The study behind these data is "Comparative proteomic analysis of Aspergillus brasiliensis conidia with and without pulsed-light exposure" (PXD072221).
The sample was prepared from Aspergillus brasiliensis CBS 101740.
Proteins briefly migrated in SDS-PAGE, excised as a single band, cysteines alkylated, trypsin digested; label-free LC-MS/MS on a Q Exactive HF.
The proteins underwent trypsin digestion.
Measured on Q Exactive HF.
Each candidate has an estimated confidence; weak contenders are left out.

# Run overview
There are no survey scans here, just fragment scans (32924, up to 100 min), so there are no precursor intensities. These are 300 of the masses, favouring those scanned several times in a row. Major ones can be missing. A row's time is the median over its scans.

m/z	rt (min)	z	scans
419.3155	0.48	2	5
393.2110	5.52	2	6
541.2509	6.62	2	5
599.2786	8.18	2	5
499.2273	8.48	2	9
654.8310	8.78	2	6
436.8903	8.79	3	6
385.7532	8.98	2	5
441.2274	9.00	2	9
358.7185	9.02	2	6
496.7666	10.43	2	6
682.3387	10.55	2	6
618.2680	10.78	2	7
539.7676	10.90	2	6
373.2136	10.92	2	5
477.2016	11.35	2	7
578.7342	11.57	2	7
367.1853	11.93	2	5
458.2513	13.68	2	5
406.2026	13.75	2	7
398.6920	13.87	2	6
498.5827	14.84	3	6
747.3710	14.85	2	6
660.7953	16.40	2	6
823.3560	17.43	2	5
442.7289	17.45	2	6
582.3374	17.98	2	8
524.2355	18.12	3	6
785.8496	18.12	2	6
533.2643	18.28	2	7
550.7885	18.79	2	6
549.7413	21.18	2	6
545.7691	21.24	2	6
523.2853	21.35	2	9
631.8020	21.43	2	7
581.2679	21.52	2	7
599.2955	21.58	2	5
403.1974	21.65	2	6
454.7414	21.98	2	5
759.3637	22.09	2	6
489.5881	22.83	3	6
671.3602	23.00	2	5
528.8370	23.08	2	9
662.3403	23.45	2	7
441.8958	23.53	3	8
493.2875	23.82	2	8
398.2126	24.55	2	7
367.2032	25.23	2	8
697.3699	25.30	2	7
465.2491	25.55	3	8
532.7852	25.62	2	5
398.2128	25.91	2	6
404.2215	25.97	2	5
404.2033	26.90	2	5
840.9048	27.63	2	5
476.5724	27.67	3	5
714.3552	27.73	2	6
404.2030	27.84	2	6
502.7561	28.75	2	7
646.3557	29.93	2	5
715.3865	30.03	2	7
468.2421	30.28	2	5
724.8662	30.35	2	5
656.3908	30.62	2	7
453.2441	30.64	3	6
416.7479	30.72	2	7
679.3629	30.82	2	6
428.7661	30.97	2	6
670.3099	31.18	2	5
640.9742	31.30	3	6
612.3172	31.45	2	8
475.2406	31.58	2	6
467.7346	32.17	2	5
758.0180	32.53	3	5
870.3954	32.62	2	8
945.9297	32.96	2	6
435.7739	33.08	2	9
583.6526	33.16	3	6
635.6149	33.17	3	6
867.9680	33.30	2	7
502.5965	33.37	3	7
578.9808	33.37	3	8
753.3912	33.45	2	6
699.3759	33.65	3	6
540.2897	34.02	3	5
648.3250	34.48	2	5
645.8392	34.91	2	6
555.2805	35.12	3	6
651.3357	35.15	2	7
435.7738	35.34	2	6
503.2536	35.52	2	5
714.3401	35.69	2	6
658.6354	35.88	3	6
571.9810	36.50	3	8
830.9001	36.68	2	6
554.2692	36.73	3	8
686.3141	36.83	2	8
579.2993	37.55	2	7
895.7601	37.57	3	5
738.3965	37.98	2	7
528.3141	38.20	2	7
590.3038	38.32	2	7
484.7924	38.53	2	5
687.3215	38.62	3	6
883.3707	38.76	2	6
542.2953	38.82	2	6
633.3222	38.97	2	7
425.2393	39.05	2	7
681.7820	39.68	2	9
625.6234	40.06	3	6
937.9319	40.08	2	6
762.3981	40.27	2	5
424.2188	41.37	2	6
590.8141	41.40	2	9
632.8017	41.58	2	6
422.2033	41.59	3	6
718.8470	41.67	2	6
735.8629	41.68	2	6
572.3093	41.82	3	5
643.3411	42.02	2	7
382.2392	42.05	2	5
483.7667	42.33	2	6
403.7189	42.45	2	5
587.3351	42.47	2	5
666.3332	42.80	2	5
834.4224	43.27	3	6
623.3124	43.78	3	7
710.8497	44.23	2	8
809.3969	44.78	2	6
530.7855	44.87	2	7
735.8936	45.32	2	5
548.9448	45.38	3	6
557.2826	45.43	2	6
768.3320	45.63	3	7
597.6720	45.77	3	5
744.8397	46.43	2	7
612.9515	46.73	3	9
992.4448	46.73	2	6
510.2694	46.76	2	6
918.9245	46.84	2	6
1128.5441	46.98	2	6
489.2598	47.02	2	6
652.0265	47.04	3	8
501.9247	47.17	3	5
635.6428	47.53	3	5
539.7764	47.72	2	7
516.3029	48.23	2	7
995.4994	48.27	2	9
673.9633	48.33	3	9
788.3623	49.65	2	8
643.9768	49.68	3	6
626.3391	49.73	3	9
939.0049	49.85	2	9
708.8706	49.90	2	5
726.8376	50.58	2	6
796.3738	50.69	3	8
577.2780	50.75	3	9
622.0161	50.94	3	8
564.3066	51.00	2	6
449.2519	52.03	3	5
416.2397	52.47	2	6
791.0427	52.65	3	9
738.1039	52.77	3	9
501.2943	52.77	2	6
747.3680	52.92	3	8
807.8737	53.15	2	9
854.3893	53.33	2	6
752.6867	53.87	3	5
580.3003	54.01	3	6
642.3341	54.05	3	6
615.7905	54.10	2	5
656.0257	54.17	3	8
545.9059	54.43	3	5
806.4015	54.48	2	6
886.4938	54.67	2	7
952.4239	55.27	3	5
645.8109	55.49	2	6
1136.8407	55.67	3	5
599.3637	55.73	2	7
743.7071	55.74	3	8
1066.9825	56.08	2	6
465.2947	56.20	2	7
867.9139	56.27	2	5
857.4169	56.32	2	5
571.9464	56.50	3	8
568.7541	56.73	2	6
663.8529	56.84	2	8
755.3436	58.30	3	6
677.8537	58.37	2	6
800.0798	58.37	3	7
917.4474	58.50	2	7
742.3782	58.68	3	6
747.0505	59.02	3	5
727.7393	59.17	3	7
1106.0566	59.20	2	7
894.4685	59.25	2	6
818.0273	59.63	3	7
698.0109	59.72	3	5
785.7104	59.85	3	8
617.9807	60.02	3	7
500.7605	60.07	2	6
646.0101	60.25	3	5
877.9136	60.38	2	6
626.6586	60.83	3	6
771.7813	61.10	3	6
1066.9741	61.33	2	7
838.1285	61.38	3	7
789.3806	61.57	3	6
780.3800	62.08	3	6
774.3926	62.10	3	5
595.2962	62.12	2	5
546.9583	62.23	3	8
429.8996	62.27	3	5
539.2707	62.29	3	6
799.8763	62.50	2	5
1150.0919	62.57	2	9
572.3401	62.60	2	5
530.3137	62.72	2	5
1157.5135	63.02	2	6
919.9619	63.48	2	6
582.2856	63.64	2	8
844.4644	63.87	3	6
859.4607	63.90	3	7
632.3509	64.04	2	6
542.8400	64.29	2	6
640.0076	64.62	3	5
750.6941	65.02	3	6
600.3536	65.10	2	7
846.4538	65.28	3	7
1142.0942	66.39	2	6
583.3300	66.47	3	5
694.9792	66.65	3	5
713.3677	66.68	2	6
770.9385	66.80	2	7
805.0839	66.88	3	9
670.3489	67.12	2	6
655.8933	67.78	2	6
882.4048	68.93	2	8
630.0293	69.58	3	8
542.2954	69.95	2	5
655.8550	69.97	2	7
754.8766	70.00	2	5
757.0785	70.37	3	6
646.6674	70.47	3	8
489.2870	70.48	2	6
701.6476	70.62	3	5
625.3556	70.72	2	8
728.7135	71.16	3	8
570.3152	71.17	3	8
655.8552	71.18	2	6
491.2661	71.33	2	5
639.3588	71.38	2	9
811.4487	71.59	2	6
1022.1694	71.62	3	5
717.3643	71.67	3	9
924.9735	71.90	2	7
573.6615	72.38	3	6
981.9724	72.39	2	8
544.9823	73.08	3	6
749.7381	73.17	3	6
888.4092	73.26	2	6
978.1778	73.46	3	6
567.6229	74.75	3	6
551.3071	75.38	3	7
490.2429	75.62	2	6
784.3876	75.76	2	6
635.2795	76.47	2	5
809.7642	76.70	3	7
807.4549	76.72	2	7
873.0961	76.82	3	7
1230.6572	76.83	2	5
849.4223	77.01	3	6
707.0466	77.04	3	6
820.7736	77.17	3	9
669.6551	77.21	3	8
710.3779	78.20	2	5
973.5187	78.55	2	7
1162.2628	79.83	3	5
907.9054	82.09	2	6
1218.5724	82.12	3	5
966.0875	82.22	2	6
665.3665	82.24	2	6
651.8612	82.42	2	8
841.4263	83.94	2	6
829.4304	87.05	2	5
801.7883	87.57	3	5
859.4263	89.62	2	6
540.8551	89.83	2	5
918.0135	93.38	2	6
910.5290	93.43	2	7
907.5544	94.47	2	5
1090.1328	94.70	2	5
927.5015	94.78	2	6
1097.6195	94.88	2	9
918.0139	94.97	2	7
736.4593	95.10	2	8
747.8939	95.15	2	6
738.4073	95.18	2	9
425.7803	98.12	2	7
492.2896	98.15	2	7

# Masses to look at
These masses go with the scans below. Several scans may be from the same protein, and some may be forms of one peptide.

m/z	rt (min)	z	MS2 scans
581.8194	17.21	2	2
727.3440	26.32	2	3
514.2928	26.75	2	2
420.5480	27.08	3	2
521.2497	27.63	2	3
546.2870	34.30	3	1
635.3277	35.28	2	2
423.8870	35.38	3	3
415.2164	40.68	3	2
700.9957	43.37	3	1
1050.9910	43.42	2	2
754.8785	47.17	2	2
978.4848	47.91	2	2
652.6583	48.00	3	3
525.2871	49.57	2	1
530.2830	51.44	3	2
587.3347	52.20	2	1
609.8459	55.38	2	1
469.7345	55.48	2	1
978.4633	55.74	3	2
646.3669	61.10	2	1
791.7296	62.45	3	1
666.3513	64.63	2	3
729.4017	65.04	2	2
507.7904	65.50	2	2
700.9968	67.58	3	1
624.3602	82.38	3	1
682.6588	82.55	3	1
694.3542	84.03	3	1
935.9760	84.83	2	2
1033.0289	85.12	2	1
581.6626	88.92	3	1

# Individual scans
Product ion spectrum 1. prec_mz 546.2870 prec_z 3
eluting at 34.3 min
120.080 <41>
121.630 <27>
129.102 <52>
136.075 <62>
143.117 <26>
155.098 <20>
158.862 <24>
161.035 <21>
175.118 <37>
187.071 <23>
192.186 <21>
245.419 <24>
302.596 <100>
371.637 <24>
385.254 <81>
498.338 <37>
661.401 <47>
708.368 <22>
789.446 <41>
Best match: KQYAGNGEQYLPLR
Match probability: 90%
Source protein: MGS-like domain-containing protein (ASPBRDRAFT_44222, A0A1L9UI06)
Labelled peaks: 385.254 = y3 | 136.075 = immonium Y | 661.401 = y5 | 120.080 = b2-H2O++ | 175.118 = y1 | 498.338 = y4 | 187.071 = GE internal

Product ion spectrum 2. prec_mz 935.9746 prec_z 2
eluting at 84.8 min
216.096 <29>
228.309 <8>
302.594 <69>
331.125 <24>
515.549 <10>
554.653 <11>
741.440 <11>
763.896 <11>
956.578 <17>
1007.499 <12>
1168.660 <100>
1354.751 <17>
Best match: NTDWWPDQLNLSILR
Match probability: 90%
Source protein: Catalase-peroxidase (katG, A0A1L9UU10)
Labelled peaks: 1168.660 = y10 | 216.096 = b2 | 331.125 = b3 | 956.578 = y8 | 1354.751 = y11

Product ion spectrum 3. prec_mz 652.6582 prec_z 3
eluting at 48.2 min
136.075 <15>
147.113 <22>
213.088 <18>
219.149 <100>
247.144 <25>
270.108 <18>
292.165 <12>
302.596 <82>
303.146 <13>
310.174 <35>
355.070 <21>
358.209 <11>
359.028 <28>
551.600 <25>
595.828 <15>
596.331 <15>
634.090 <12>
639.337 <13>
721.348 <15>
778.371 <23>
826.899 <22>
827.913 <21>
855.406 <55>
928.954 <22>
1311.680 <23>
Best match: VFGPDETESNKLSEIYK
Match probability: 99%
Source protein: Xylulose 5-phosphate/Fructose 6-phosphate phosphoketolase N-terminal domain-containing protein (ASPBRDRAFT_137379, A0A1L9U589)
Labelled peaks: 219.149 = a2 | 855.406 = y15++ | 310.174 = y2 | 247.144 = b2 | 778.371 = y13++ | 1311.680 = y11 | 147.113 = y1 | 928.954 = y16++ | 826.899 = y14++ | 270.108 = GPD internal | 213.088 = PD internal | 136.075 = immonium Y | 639.337 = y5 | 292.165 = y2-H2O

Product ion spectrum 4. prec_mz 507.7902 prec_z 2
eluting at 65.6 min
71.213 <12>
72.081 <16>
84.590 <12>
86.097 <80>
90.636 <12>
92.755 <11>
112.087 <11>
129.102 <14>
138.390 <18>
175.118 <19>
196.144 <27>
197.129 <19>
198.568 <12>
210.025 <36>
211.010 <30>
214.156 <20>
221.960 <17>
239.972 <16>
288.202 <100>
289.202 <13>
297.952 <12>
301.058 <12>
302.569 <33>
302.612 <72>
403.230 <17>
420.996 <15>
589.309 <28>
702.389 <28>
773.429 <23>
Best match: QLALWDIR
Match probability: 99%
Source protein: Coronin (ASPBRDRAFT_665186, A0A1L9UYF9)
Labelled peaks: 288.202 = y2 | 86.097 = immonium L/I | 702.389 = y5 | 589.309 = y4 | 773.429 = y6 | 214.156 = a2 | 175.118 = y1 | 403.230 = y3 | 112.087 = immonium R-NH3

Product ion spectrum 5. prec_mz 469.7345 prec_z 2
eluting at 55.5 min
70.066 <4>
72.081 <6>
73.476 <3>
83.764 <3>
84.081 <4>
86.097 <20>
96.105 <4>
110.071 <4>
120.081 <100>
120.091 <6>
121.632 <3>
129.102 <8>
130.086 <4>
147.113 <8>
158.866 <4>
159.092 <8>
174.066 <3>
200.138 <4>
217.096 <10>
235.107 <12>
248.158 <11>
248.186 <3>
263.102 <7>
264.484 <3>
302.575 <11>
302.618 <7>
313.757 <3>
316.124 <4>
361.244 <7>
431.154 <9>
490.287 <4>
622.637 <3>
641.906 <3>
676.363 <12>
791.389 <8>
Best match: FDWELTK
Match probability: 99%
Source protein: Catalase-peroxidase (katG, A0A1L9UU10)
Labelled peaks: 120.081 = immonium F | 86.097 = immonium L/I | 235.107 = a2 | 676.363 = y5 | 248.158 = y2 | 431.154 = DWE internal | 147.113 = y1 | 129.102 = y1-H2O | 791.389 = y6 | 159.092 = immonium W | 361.244 = y3 | 263.102 = b2 | 490.287 = y4 | 130.086 = y1-NH3 | 84.081 = immonium K-NH3

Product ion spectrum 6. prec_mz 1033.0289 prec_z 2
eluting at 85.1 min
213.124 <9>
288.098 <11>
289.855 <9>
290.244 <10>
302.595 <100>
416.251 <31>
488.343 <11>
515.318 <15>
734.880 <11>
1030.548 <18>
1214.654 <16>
Best match: MSSFGDILALSDVVDVPTAK
Match probability: 60%
Source protein: MGS-like domain-containing protein (ASPBRDRAFT_44222, A0A1L9UI06), if the peptide is right
Labelled peaks: 416.251 = y4 | 1030.548 = y10 | 1214.654 = y12 | 515.318 = y5 | 288.098 = b3-H2O

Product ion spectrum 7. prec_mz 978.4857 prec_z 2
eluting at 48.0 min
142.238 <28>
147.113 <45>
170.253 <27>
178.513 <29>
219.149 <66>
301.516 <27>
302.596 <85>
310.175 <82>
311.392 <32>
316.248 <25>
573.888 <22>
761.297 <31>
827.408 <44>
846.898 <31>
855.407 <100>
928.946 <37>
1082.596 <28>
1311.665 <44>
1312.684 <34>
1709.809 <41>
Same neutral mass as scan 3, in a different charge state and at about the same time. The peaks in common include that scan's y1, y2, y11, y15++ and y16++.
Best match: VFGPDETESNKLSEIYK
Match probability: 90%
Source protein: Xylulose 5-phosphate/Fructose 6-phosphate phosphoketolase N-terminal domain-containing protein (ASPBRDRAFT_137379, A0A1L9U589)
Labelled peaks: 855.407 = y15++ | 310.175 = y2 | 219.149 = a2 | 147.113 = y1 | 1311.665 = y11 | 1709.809 = y15 | 928.946 = y16++ | 846.898 = y15-NH3++

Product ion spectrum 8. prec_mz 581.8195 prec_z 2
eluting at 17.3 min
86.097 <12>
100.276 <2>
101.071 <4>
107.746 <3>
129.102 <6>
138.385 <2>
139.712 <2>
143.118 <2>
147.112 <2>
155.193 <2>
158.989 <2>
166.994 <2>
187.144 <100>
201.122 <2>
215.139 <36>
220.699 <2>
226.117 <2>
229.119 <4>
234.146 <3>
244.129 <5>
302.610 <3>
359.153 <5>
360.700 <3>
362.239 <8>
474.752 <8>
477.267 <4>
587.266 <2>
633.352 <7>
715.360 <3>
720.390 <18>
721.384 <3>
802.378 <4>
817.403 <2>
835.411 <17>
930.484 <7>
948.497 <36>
Best match: TILDSGVDKSK
Match probability: 99%
Source protein: Catalase-peroxidase (katG, A0A1L9UU10)
Labelled peaks: 187.144 = a2 | 948.497 = y9 | 215.139 = b2 | 720.390 = y7 | 835.411 = y8 | 86.097 = immonium L/I | 362.239 = y3 | 474.752 = y9++ | 930.484 = y9-H2O | 633.352 = y6 | 129.102 = y1-H2O | 244.129 = DK internal | 359.153 = DSGV internal | 229.119 = LD internal | 477.267 = y4 | 360.700 = y7++ | 234.146 = y2 | 147.112 = y1 | 817.403 = y8-H2O | 201.122 = LD-CO internal

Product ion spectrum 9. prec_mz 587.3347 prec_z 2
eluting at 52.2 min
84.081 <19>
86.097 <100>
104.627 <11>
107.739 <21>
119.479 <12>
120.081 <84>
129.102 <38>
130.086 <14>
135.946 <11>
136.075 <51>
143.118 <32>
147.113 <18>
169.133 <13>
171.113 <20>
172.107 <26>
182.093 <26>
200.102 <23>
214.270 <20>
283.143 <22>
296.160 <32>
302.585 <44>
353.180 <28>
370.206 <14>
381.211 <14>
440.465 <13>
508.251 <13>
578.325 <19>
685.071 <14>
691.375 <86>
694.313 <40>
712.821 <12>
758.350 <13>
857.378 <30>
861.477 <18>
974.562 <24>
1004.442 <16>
Best match: QALGLPAAASFK
Match probability: 99%
Source protein: MGS-like domain-containing protein (ASPBRDRAFT_44222, A0A1L9UI06)
Labelled peaks: 86.097 = immonium L/I | 691.375 = y7 | 120.081 = immonium F | 129.102 = y1-H2O | 296.160 = b3-NH3 | 143.118 = LG-CO internal | 353.180 = b4-NH3 | 182.093 = b2-H2O | 172.107 = a2 | 974.562 = y10 | 200.102 = b2 | 171.113 = LG internal | 84.081 = immonium K-NH3 | 578.325 = prec-H2O++ | 147.113 = y1 | 861.477 = y9 | 381.211 = y3 | 130.086 = y1-NH3 | 370.206 = b4

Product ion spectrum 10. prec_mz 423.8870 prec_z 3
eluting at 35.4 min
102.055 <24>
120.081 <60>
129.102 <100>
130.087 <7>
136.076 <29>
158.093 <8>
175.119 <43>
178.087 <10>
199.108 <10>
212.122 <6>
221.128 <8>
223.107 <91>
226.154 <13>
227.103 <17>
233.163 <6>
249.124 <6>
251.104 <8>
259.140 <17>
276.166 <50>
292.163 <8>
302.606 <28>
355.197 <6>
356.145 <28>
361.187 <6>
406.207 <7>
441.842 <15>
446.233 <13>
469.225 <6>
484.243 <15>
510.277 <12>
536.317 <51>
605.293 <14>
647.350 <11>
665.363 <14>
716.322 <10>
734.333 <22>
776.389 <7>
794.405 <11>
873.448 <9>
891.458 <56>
Best match: SYKPEELFTR
Match probability: 99%
Source protein: Xylulose 5-phosphate/Fructose 6-phosphate phosphoketolase N-terminal domain-containing protein (ASPBRDRAFT_137379, A0A1L9U589)
Labelled peaks: 223.107 = a2 | 120.081 = immonium F | 891.458 = y7 | 536.317 = y4 | 276.166 = y2 | 175.119 = y1 | 136.076 = immonium Y | 356.145 = PEE internal | 102.055 = immonium E | 734.333 = b6 | 259.140 = y2-NH3 | 227.103 = PE internal | 484.243 = KPEE internal | 665.363 = y5 | 605.293 = b5 | 446.233 = y7++ | 226.154 = KP internal | 510.277 = y8++ | 647.350 = y5-H2O | 794.405 = y6 | 199.108 = PE-CO internal | 716.322 = b6-H2O | 873.448 = y7-H2O | 251.104 = b2 | 221.128 = FT-CO internal | 158.093 = y1-NH3 | 406.207 = y3-NH3 | 776.389 = y6-H2O | 355.197 = KPE internal | 212.122 = y3++ | 249.124 = FT internal | 361.187 = b3-H2O

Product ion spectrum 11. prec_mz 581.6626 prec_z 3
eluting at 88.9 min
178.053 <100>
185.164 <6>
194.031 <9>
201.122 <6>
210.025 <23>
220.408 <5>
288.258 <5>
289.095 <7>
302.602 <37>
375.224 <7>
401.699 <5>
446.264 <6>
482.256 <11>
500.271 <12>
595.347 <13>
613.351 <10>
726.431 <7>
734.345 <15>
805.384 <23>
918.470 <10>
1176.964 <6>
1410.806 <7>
Best match: ISLADLIVLAGC(+57.02)AAVEK
Match probability: 99%
Source protein: Catalase-peroxidase (katG, A0A1L9UU10)
Labelled peaks: 805.384 = y8 | 734.345 = y7 | 595.347 = b6-H2O | 500.271 = b5 | 482.256 = b5-H2O | 918.470 = y9 | 613.351 = b6 | 289.095 = AGC(+57.02) internal | 726.431 = b7 | 375.224 = y3 | 201.122 = b2 | 446.264 = y4

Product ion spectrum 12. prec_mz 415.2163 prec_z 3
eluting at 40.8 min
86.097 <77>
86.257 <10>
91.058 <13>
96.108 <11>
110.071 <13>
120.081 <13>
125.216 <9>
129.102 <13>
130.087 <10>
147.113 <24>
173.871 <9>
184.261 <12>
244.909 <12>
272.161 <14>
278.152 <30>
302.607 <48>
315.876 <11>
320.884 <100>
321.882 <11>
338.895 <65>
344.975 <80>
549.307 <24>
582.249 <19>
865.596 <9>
Best match: ISHDELSALMK
Match probability: 90%
Source protein: Xylulose 5-phosphate/Fructose 6-phosphate phosphoketolase N-terminal domain-containing protein (ASPBRDRAFT_137379, A0A1L9U589)
Labelled peaks: 86.097 = immonium L/I | 278.152 = y2 | 147.113 = y1 | 549.307 = y5 | 582.249 = b5 | 272.161 = LSA internal | 110.071 = immonium H | 129.102 = y1-H2O | 130.087 = y1-NH3

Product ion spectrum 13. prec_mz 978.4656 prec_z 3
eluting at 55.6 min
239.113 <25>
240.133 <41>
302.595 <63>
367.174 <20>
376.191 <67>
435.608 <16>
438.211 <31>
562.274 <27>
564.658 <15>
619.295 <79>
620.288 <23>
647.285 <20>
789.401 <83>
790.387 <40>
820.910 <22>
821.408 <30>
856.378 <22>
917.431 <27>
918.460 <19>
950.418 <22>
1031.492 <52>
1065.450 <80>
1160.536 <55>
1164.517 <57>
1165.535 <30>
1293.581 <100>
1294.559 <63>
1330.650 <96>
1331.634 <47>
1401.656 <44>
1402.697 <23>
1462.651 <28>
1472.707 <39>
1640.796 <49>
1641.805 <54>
Best match: THGAAPSDNVDVEPAAAGLENQGLGWSNR
Match probability: 99%
Source protein: Catalase-peroxidase (katG, A0A1L9UU10)
Labelled peaks: 1293.581 = b13 | 1330.650 = y12 | 789.401 = y7 | 1065.450 = b11 | 619.295 = y5 | 376.191 = y3 | 1164.517 = b12 | 1160.536 = y10 | 1641.805 = y16 iso1 | 1031.492 = y9 | 1640.796 = y16 | 240.133 = AAP internal | 1472.707 = y14 | 438.211 = b5 | 821.408 = y16++ iso1 | 562.274 = y4 | 239.113 = b2 | 820.910 = y16++ | 950.418 = b10 | 367.174 = b4 | 647.285 = b13++

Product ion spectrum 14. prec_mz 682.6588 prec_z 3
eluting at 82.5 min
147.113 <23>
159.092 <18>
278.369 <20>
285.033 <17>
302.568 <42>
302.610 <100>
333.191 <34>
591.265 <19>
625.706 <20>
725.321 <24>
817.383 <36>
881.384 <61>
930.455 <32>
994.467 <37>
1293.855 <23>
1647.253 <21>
Best match: LTNDFFTNVLDM(+15.99)NTAWK
Match probability: 90%
Source protein: Catalase-peroxidase (katG, A0A1L9UU10)
Labelled peaks: 881.384 = y7 | 994.467 = y8 | 817.383 = y7-CH4SO | 333.191 = y2 | 147.113 = y1 | 159.092 = immonium W

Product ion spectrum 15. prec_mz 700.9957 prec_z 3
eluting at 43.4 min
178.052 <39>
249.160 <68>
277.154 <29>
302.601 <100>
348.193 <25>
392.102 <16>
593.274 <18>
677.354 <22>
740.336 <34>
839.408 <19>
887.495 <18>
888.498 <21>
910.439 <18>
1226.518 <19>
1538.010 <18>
Best match: YIAAPSGSQNDSAVFETSEK
Match probability: 90%
Source protein: MGS-like domain-containing protein (ASPBRDRAFT_44222, A0A1L9UI06)
Labelled peaks: 249.160 = a2 | 740.336 = y6 | 277.154 = b2 | 348.193 = b3 | 839.408 = y7 | 593.274 = y5 | 910.439 = y8

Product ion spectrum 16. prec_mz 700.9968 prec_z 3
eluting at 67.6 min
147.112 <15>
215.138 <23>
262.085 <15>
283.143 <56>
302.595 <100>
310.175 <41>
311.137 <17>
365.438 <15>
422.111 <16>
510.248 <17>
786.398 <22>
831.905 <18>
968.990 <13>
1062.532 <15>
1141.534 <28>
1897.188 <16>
Best match: YFELENDKFEYLAEYK
Match probability: 90%
Source protein: Coronin (ASPBRDRAFT_665186, A0A1L9UYF9)
Labelled peaks: 283.143 = a2 | 310.175 = y2 | 786.398 = y6 | 311.137 = b2 | 510.248 = y4 | 147.112 = y1

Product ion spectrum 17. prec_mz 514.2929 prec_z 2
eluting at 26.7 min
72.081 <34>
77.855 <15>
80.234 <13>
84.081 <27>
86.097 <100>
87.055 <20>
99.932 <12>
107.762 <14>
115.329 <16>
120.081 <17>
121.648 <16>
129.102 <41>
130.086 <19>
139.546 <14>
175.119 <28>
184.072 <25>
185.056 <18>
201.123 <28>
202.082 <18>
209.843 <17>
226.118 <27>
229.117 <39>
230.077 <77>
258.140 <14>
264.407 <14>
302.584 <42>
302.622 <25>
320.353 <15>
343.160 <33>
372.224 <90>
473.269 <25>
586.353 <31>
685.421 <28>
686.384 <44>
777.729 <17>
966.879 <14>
Best match: NDIVITPQK
Match probability: 99%
Source protein: MGS-like domain-containing protein (ASPBRDRAFT_44222, A0A1L9UI06)
Labelled peaks: 86.097 = immonium L/I | 372.224 = y3 | 230.077 = b2 | 129.102 = y1-H2O | 229.117 = DI internal | 72.081 = immonium V | 343.160 = b3 | 586.353 = y5 | 685.421 = y6 | 201.123 = DI-CO internal | 84.081 = immonium K-NH3 | 226.118 = PQ internal | 473.269 = y4 | 87.055 = a1 | 130.086 = y1-NH3 | 202.082 = a2 | 258.140 = y2-NH3

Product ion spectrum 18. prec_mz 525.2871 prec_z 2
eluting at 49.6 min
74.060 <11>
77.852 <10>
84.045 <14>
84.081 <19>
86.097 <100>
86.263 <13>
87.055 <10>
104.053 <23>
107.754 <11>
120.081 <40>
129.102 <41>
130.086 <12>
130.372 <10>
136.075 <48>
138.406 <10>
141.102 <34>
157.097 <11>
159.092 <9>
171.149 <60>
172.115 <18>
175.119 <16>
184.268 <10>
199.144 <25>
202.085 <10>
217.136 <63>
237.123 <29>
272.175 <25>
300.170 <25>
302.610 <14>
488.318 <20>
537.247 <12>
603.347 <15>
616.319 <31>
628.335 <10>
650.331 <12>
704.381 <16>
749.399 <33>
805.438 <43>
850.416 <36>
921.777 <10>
Best match: MLTTDLSLR
Match probability: 99%
Source protein: Catalase-peroxidase (katG, A0A1L9UU10)
Labelled peaks: 86.097 = immonium L/I | 217.136 = a2 | 805.438 = y7 | 104.053 = immonium M | 488.318 = y4 | 175.119 = y1 | 704.381 = y6 | 603.347 = y5 | 74.060 = immonium T

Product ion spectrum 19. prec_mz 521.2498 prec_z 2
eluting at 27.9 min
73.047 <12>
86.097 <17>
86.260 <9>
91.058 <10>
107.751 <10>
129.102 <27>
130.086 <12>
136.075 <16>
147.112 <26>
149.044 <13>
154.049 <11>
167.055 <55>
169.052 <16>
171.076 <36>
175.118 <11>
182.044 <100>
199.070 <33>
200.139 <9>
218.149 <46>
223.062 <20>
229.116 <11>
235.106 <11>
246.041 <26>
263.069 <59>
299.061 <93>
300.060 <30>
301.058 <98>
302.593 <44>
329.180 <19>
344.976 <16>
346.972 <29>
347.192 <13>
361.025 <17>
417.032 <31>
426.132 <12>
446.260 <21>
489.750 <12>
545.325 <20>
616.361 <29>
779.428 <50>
Best match: not identified

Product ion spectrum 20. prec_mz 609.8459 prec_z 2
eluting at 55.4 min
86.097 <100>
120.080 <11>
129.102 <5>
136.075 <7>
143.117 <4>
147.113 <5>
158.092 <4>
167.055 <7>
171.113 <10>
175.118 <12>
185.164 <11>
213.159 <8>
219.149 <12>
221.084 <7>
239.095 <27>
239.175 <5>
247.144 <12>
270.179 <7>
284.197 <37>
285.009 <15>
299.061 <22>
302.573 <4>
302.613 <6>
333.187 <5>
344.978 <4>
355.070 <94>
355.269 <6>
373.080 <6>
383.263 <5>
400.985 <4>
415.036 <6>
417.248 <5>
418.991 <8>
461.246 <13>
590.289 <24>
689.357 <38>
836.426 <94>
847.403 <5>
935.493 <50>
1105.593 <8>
Best match: LGIVFVEQGTR
Match probability: 99%
Source protein: MGS-like domain-containing protein (ASPBRDRAFT_44222, A0A1L9UI06)
Labelled peaks: 86.097 = immonium L/I | 836.426 = y7 | 935.493 = y8 | 689.357 = y6 | 284.197 = b3 | 590.289 = y5 | 461.246 = y4 | 247.144 = VF internal | 175.118 = y1 | 219.149 = VF-CO internal | 120.080 = immonium F | 185.164 = IV-CO internal | 171.113 = b2 | 1105.593 = y10 | 213.159 = IV internal | 270.179 = GIV internal | 355.269 = a4 | 383.263 = b4 | 417.248 = GIVF internal | 333.187 = y3 | 143.117 = a2 | 158.092 = y1-NH3

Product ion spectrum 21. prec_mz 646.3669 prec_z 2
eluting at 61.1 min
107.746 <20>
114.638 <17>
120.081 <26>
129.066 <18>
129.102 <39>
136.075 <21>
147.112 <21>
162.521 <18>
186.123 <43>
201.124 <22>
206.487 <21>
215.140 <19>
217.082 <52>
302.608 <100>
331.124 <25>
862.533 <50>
Best match: SENVYLQVLVK
Match probability: 90%
Source protein: Large ribosomal subunit protein uL15/eL18 domain-containing protein (ASPBRDRAFT_186957, A0A1L9U752)
Labelled peaks: 217.082 = b2 | 862.533 = y7 | 129.102 = y1-H2O | 331.124 = b3 | 147.112 = y1 | 136.075 = immonium Y

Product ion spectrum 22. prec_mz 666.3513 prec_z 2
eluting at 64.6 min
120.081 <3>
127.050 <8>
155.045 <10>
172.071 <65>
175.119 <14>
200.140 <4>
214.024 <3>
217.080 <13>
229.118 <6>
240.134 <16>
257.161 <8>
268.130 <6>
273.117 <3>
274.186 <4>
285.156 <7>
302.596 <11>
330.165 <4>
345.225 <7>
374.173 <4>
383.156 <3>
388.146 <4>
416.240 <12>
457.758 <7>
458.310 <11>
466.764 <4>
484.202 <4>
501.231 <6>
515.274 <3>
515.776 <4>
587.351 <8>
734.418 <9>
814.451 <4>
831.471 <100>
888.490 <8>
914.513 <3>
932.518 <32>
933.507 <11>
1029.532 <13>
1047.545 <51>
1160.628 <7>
Best match: GNIDTPFELAVR
Match probability: 99%
Source protein: Xylulose 5-phosphate/Fructose 6-phosphate phosphoketolase N-terminal domain-containing protein (ASPBRDRAFT_137379, A0A1L9U589)
Labelled peaks: 831.471 = y7 | 172.071 = b2 | 1047.545 = y9 | 932.518 = y8 | 175.119 = y1 | 1029.532 = y9-H2O | 217.080 = DT internal | 416.240 = y7++ | 458.310 = y4 | 155.045 = b2-NH3 | 734.418 = y6 | 257.161 = a3 | 587.351 = y5 | 345.225 = y3 | 1160.628 = y10 | 457.758 = y8-H2O++ | 285.156 = b3 | 268.130 = b3-NH3 | 501.231 = b5 | 229.118 = ID internal | 274.186 = y2 | 330.165 = IDT internal | 466.764 = y8++ | 484.202 = b5-NH3 | 374.173 = PFE internal | 515.776 = y9-H2O++ iso1 | 814.451 = y7-NH3 | 383.156 = b4-NH3 | 515.274 = y9-H2O++ | 120.081 = immonium F | 914.513 = y8-H2O

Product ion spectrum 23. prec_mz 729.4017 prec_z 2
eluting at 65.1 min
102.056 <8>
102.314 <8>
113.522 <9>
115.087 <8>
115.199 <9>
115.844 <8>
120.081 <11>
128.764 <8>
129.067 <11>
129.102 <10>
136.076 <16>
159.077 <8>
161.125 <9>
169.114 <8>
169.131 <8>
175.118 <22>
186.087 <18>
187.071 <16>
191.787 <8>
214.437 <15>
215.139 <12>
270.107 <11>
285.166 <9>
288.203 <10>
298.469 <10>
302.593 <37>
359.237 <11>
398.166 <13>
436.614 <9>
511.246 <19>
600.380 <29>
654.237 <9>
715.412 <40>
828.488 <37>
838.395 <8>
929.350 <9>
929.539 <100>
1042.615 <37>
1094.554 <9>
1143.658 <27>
Best match: AGGETLTLDQLALR
Match probability: 99%
Source protein: Large ribosomal subunit protein uL15/eL18 domain-containing protein (ASPBRDRAFT_186957, A0A1L9U752)
Labelled peaks: 929.539 = y8 | 715.412 = y6 | 828.488 = y7 | 1042.615 = y9 | 600.380 = y5 | 1143.658 = y10 | 175.118 = y1 | 511.246 = b6-H2O | 186.087 = b3 | 187.071 = GE internal | 398.166 = b5-H2O | 215.139 = TL internal | 129.067 = b2 | 359.237 = y3 | 288.203 = y2 | 102.056 = immonium E | 159.077 = GE-CO internal

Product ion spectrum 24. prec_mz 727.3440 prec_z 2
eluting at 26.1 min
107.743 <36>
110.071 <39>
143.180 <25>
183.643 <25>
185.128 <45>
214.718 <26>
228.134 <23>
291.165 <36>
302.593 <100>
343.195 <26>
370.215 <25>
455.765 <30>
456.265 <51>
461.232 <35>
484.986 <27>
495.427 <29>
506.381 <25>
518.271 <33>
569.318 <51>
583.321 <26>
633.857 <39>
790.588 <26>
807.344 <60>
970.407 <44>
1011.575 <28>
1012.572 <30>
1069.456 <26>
Best match: ALAEVYGSSDGQEK
Match probability: 90%
Source protein: Catalase-peroxidase (katG, A0A1L9UU10)
Labelled peaks: 807.344 = y8 | 185.128 = b2 | 970.407 = y9 | 461.232 = y4

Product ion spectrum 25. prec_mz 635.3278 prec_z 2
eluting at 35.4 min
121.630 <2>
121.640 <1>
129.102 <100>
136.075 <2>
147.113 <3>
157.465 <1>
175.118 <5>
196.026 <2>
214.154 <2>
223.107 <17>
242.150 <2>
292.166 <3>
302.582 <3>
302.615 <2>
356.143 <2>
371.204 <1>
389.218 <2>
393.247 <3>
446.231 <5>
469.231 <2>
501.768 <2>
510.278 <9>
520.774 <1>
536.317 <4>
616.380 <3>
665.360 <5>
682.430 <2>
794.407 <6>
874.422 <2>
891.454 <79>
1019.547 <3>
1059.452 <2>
Same neutral mass as scan 10, in a different charge state and at about the same time. Recurring here: scan 10's y1, y4, y5, y6, y7, y7++ and y8++.
Best match: SYKPEELFTR
Match probability: 99%
Source protein: Xylulose 5-phosphate/Fructose 6-phosphate phosphoketolase N-terminal domain-containing protein (ASPBRDRAFT_137379, A0A1L9U589)
Labelled peaks: 891.454 = y7 | 223.107 = a2 | 510.278 = y8++ | 794.407 = y6 | 446.231 = y7++ | 665.360 = y5 | 175.118 = y1 | 536.317 = y4 | 1019.547 = y8 | 292.166 = YK internal | 136.075 = immonium Y | 356.143 = PEE internal | 469.231 = PEEL internal | 501.768 = y8-NH3++ | 389.218 = YKP internal | 874.422 = y7-NH3

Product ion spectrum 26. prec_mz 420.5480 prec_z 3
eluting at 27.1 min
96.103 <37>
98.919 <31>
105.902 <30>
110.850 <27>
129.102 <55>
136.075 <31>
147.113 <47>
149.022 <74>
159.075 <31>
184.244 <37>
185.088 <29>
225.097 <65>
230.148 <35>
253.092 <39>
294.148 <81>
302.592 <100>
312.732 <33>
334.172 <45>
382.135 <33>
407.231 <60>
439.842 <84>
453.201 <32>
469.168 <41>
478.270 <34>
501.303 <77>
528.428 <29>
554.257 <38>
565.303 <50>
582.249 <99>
Relative to scan 12, the neutral mass is about 16.00 Da heavier. Recurring here: that scan's b5 and y1. Moved by the same mass: that scan's y2 to 294.148, y5 to 565.303.
Best match: ISHDELSALM(+15.99)K
Match probability: 99%
Source protein: Xylulose 5-phosphate/Fructose 6-phosphate phosphoketolase N-terminal domain-containing protein (ASPBRDRAFT_137379, A0A1L9U589)
Labelled peaks: 582.249 = b5 | 294.148 = y2 | 501.303 = y5-CH4SO | 407.231 = y3 | 129.102 = y1-H2O | 565.303 = y5 | 147.113 = y1 | 469.168 = SHDE internal | 554.257 = a5 | 230.148 = y2-CH4SO | 478.270 = y4 | 382.135 = HDE internal | 453.201 = b4

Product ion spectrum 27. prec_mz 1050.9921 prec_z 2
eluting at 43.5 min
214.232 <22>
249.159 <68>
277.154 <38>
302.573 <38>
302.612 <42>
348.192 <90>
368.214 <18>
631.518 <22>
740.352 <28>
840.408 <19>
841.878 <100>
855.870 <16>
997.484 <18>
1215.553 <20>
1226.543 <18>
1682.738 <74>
Same neutral mass as scan 15, at another charge and at about the same time. Recurring here: scan 15's b2, b3 and y6.
Best match: YIAAPSGSQNDSAVFETSEK
Match probability: 90%
Source protein: MGS-like domain-containing protein (ASPBRDRAFT_44222, A0A1L9UI06)
Labelled peaks: 841.878 = y16++ | 348.192 = b3 | 1682.738 = y16 | 249.159 = a2 | 277.154 = b2 | 740.352 = y6 | 997.484 = y9 | 1226.543 = y11

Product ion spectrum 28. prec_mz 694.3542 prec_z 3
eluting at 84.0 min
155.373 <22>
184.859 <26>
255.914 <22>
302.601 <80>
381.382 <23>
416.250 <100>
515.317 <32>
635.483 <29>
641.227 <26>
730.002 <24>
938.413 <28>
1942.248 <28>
Best match: M(+15.99)SSFGDILALSDVVDVPTAK
Match probability: 60%
Source protein: MGS-like domain-containing protein (ASPBRDRAFT_44222, A0A1L9UI06), if the peptide is right
Labelled peaks: 416.250 = y4 | 515.317 = y5 | 938.413 = b9 | 641.227 = b6

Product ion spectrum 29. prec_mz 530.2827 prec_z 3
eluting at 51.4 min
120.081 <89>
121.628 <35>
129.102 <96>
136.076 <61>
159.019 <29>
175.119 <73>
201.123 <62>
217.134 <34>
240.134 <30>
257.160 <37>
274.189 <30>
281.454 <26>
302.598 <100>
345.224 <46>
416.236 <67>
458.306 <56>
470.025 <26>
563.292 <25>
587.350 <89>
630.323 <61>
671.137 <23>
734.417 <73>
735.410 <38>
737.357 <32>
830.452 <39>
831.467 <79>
Compared with scan 22, the neutral mass is about 257.14 Da heavier. Shared peaks include that scan's y1, y2, y3, y4, y5, y6, y7 and y7++.
Best match: EKGNIDTPFELAVR
Match probability: 99%
Source protein: Xylulose 5-phosphate/Fructose 6-phosphate phosphoketolase N-terminal domain-containing protein (ASPBRDRAFT_137379, A0A1L9U589)
Labelled peaks: 120.081 = immonium F | 587.350 = y5 | 831.467 = y7 | 175.119 = y1 | 734.417 = y6 | 416.236 = y7++ | 458.306 = y4 | 345.224 = y3 | 257.160 = y2-NH3 | 274.189 = y2 | 240.134 = b2-H2O

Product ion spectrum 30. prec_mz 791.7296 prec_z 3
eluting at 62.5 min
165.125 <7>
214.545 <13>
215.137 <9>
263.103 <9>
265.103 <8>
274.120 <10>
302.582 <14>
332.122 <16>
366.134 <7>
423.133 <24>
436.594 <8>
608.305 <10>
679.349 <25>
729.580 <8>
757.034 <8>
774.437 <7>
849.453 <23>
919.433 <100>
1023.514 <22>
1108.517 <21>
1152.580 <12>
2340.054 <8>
Best match: KVYM(+15.99)VDDIAGIESSGLAQAYAR
Match probability: 90%
Source protein: MGS-like domain-containing protein (ASPBRDRAFT_44222, A0A1L9UI06)
Labelled peaks: 679.349 = y6 | 849.453 = y8 | 1023.514 = y10 | 1108.517 = b10 | 1152.580 = y11 | 608.305 = y5

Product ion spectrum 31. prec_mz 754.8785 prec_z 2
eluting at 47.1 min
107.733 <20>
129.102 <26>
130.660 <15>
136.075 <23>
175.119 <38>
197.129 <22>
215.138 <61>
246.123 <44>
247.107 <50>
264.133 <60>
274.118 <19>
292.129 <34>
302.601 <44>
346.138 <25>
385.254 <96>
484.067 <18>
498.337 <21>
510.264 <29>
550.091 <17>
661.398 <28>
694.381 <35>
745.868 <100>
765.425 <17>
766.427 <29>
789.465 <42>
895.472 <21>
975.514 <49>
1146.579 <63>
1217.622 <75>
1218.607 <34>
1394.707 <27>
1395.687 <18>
Relative to scan 1, this peptide measures about 128.10 Da lighter. Shared peaks include that scan's y1, y3, y4 and y5.
Best match: QYAGNGEQYLPLR
Match probability: 99%
Source protein: MGS-like domain-containing protein (ASPBRDRAFT_44222, A0A1L9UI06)
Labelled peaks: 745.868 = prec-H2O++ | 385.254 = y3 | 1217.622 = y11 | 1146.579 = y10 | 264.133 = a2 | 975.514 = y8 | 789.465 = y6 | 175.119 = y1 | 292.129 = b2 | 661.398 = y5 | 346.138 = b3-NH3 | 136.075 = immonium Y | 498.337 = y4 | 274.118 = b2-H2O

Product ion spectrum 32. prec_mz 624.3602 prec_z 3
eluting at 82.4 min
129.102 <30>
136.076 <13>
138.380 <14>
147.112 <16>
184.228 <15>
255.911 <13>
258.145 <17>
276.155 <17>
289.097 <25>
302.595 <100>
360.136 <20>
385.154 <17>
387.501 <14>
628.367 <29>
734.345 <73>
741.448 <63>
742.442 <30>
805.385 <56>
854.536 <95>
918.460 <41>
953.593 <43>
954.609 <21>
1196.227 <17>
Relative to scan 11, this peptide measures about 128.09 Da heavier. Recurring here: that scan's y7, y8 and y9. Moved by the same mass: that scan's b5 to 628.367 (b6 here), b6 to 741.448 (b7 here), b7 to 854.536 (b8 here).
Best match: KISLADLIVLAGC(+57.02)AAVEK
Match probability: 90%
Source protein: Catalase-peroxidase (katG, A0A1L9UU10)
Labelled peaks: 854.536 = b8 | 734.345 = y7 | 741.448 = b7 | 805.385 = y8 | 953.593 = b9 | 918.460 = y9 | 129.102 = y1-H2O | 628.367 = b6 | 289.097 = AGC(+57.02) internal | 258.145 = y2-H2O | 276.155 = y2 | 147.112 = y1

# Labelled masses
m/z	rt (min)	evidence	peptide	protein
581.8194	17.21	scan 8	TILDSGVDKSK	katG
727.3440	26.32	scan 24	ALAEVYGSSDGQEK	katG
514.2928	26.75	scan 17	NDIVITPQK	MGS-like domain-containing protein (A0A1L9UI06)
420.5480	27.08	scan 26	ISHDELSALM(+15.99)K	Xylulose 5-phosphate/Fructose 6-phosphate phosphoketolase N-terminal domain-containing protein (A0A1L9U589)
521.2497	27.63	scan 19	unknown	-
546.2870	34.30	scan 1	KQYAGNGEQYLPLR	MGS-like domain-containing protein (A0A1L9UI06)
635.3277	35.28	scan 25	SYKPEELFTR	Xylulose 5-phosphate/Fructose 6-phosphate phosphoketolase N-terminal domain-containing protein (A0A1L9U589)
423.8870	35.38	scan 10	SYKPEELFTR	Xylulose 5-phosphate/Fructose 6-phosphate phosphoketolase N-terminal domain-containing protein (A0A1L9U589)
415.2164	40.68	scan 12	ISHDELSALMK	Xylulose 5-phosphate/Fructose 6-phosphate phosphoketolase N-terminal domain-containing protein (A0A1L9U589)
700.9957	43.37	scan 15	YIAAPSGSQNDSAVFETSEK	MGS-like domain-containing protein (A0A1L9UI06)
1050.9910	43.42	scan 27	YIAAPSGSQNDSAVFETSEK	MGS-like domain-containing protein (A0A1L9UI06)
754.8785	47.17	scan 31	QYAGNGEQYLPLR	MGS-like domain-containing protein (A0A1L9UI06)
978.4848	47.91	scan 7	VFGPDETESNKLSEIYK	Xylulose 5-phosphate/Fructose 6-phosphate phosphoketolase N-terminal domain-containing protein (A0A1L9U589)
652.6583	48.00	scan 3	VFGPDETESNKLSEIYK	Xylulose 5-phosphate/Fructose 6-phosphate phosphoketolase N-terminal domain-containing protein (A0A1L9U589)
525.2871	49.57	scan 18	MLTTDLSLR	katG
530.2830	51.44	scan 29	EKGNIDTPFELAVR	Xylulose 5-phosphate/Fructose 6-phosphate phosphoketolase N-terminal domain-containing protein (A0A1L9U589)
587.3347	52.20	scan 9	QALGLPAAASFK	MGS-like domain-containing protein (A0A1L9UI06)
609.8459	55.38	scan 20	LGIVFVEQGTR	MGS-like domain-containing protein (A0A1L9UI06)
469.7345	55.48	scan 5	FDWELTK	katG
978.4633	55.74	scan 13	THGAAPSDNVDVEPAAAGLENQGLGWSNR	katG
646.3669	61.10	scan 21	SENVYLQVLVK	Large ribosomal subunit protein uL15/eL18 domain-containing protein (A0A1L9U752)
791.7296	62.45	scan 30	KVYM(+15.99)VDDIAGIESSGLAQAYAR	MGS-like domain-containing protein (A0A1L9UI06)
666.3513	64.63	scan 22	GNIDTPFELAVR	Xylulose 5-phosphate/Fructose 6-phosphate phosphoketolase N-terminal domain-containing protein (A0A1L9U589)
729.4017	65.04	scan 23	AGGETLTLDQLALR	Large ribosomal subunit protein uL15/eL18 domain-containing protein (A0A1L9U752)
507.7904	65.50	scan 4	QLALWDIR	Coronin (A0A1L9UYF9)
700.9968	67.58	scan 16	YFELENDKFEYLAEYK	Coronin (A0A1L9UYF9)
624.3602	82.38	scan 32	KISLADLIVLAGC(+57.02)AAVEK	katG
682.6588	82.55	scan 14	LTNDFFTNVLDM(+15.99)NTAWK	katG
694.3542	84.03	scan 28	M(+15.99)SSFGDILALSDVVDVPTAK (uncertain)	MGS-like domain-containing protein (A0A1L9UI06), if the peptide is right
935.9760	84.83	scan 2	NTDWWPDQLNLSILR	katG
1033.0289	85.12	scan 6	MSSFGDILALSDVVDVPTAK (uncertain)	MGS-like domain-containing protein (A0A1L9UI06), if the peptide is right
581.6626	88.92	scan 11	ISLADLIVLAGC(+57.02)AAVEK	katG

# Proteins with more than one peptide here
- Scans 1, 9, 15, 17, 20, 27, 30 and 31: 7 peptides of MGS-like domain-containing protein (ASPBRDRAFT_44222, A0A1L9UI06). These scans cover residues 192-205, 253-264, 283-304, 390-398 and 561-591 of its 595 residues. Scans 6 and 28 may belong here too.
- Scans 2, 5, 8, 11, 13, 14, 18, 24 and 32: 9 peptides of Catalase-peroxidase (katG, A0A1L9UU10). These scans cover residues 24-38, 288-316, 352-358, 389-397, 473-483, 549-566, 665-681 and 719-732 of its 763 residues.
- Scans 3, 7, 10, 12, 22, 25, 26 and 29: 5 peptides of Xylulose 5-phosphate/Fructose 6-phosphate phosphoketolase N-terminal domain-containing protein (ASPBRDRAFT_137379, A0A1L9U589). These scans cover residues 236-246, 348-357, 434-450 and 736-749 of its 815 residues.
- Scans 4 and 16: 2 peptides of Coronin (ASPBRDRAFT_665186, A0A1L9UYF9). These scans cover residues 251-258 and 300-315 of its 595 residues.
- Scans 21 and 23: 2 peptides of Large ribosomal subunit protein uL15/eL18 domain-containing protein (ASPBRDRAFT_186957, A0A1L9U752). These scans cover residues 20-30 and 115-128 of its 190 residues.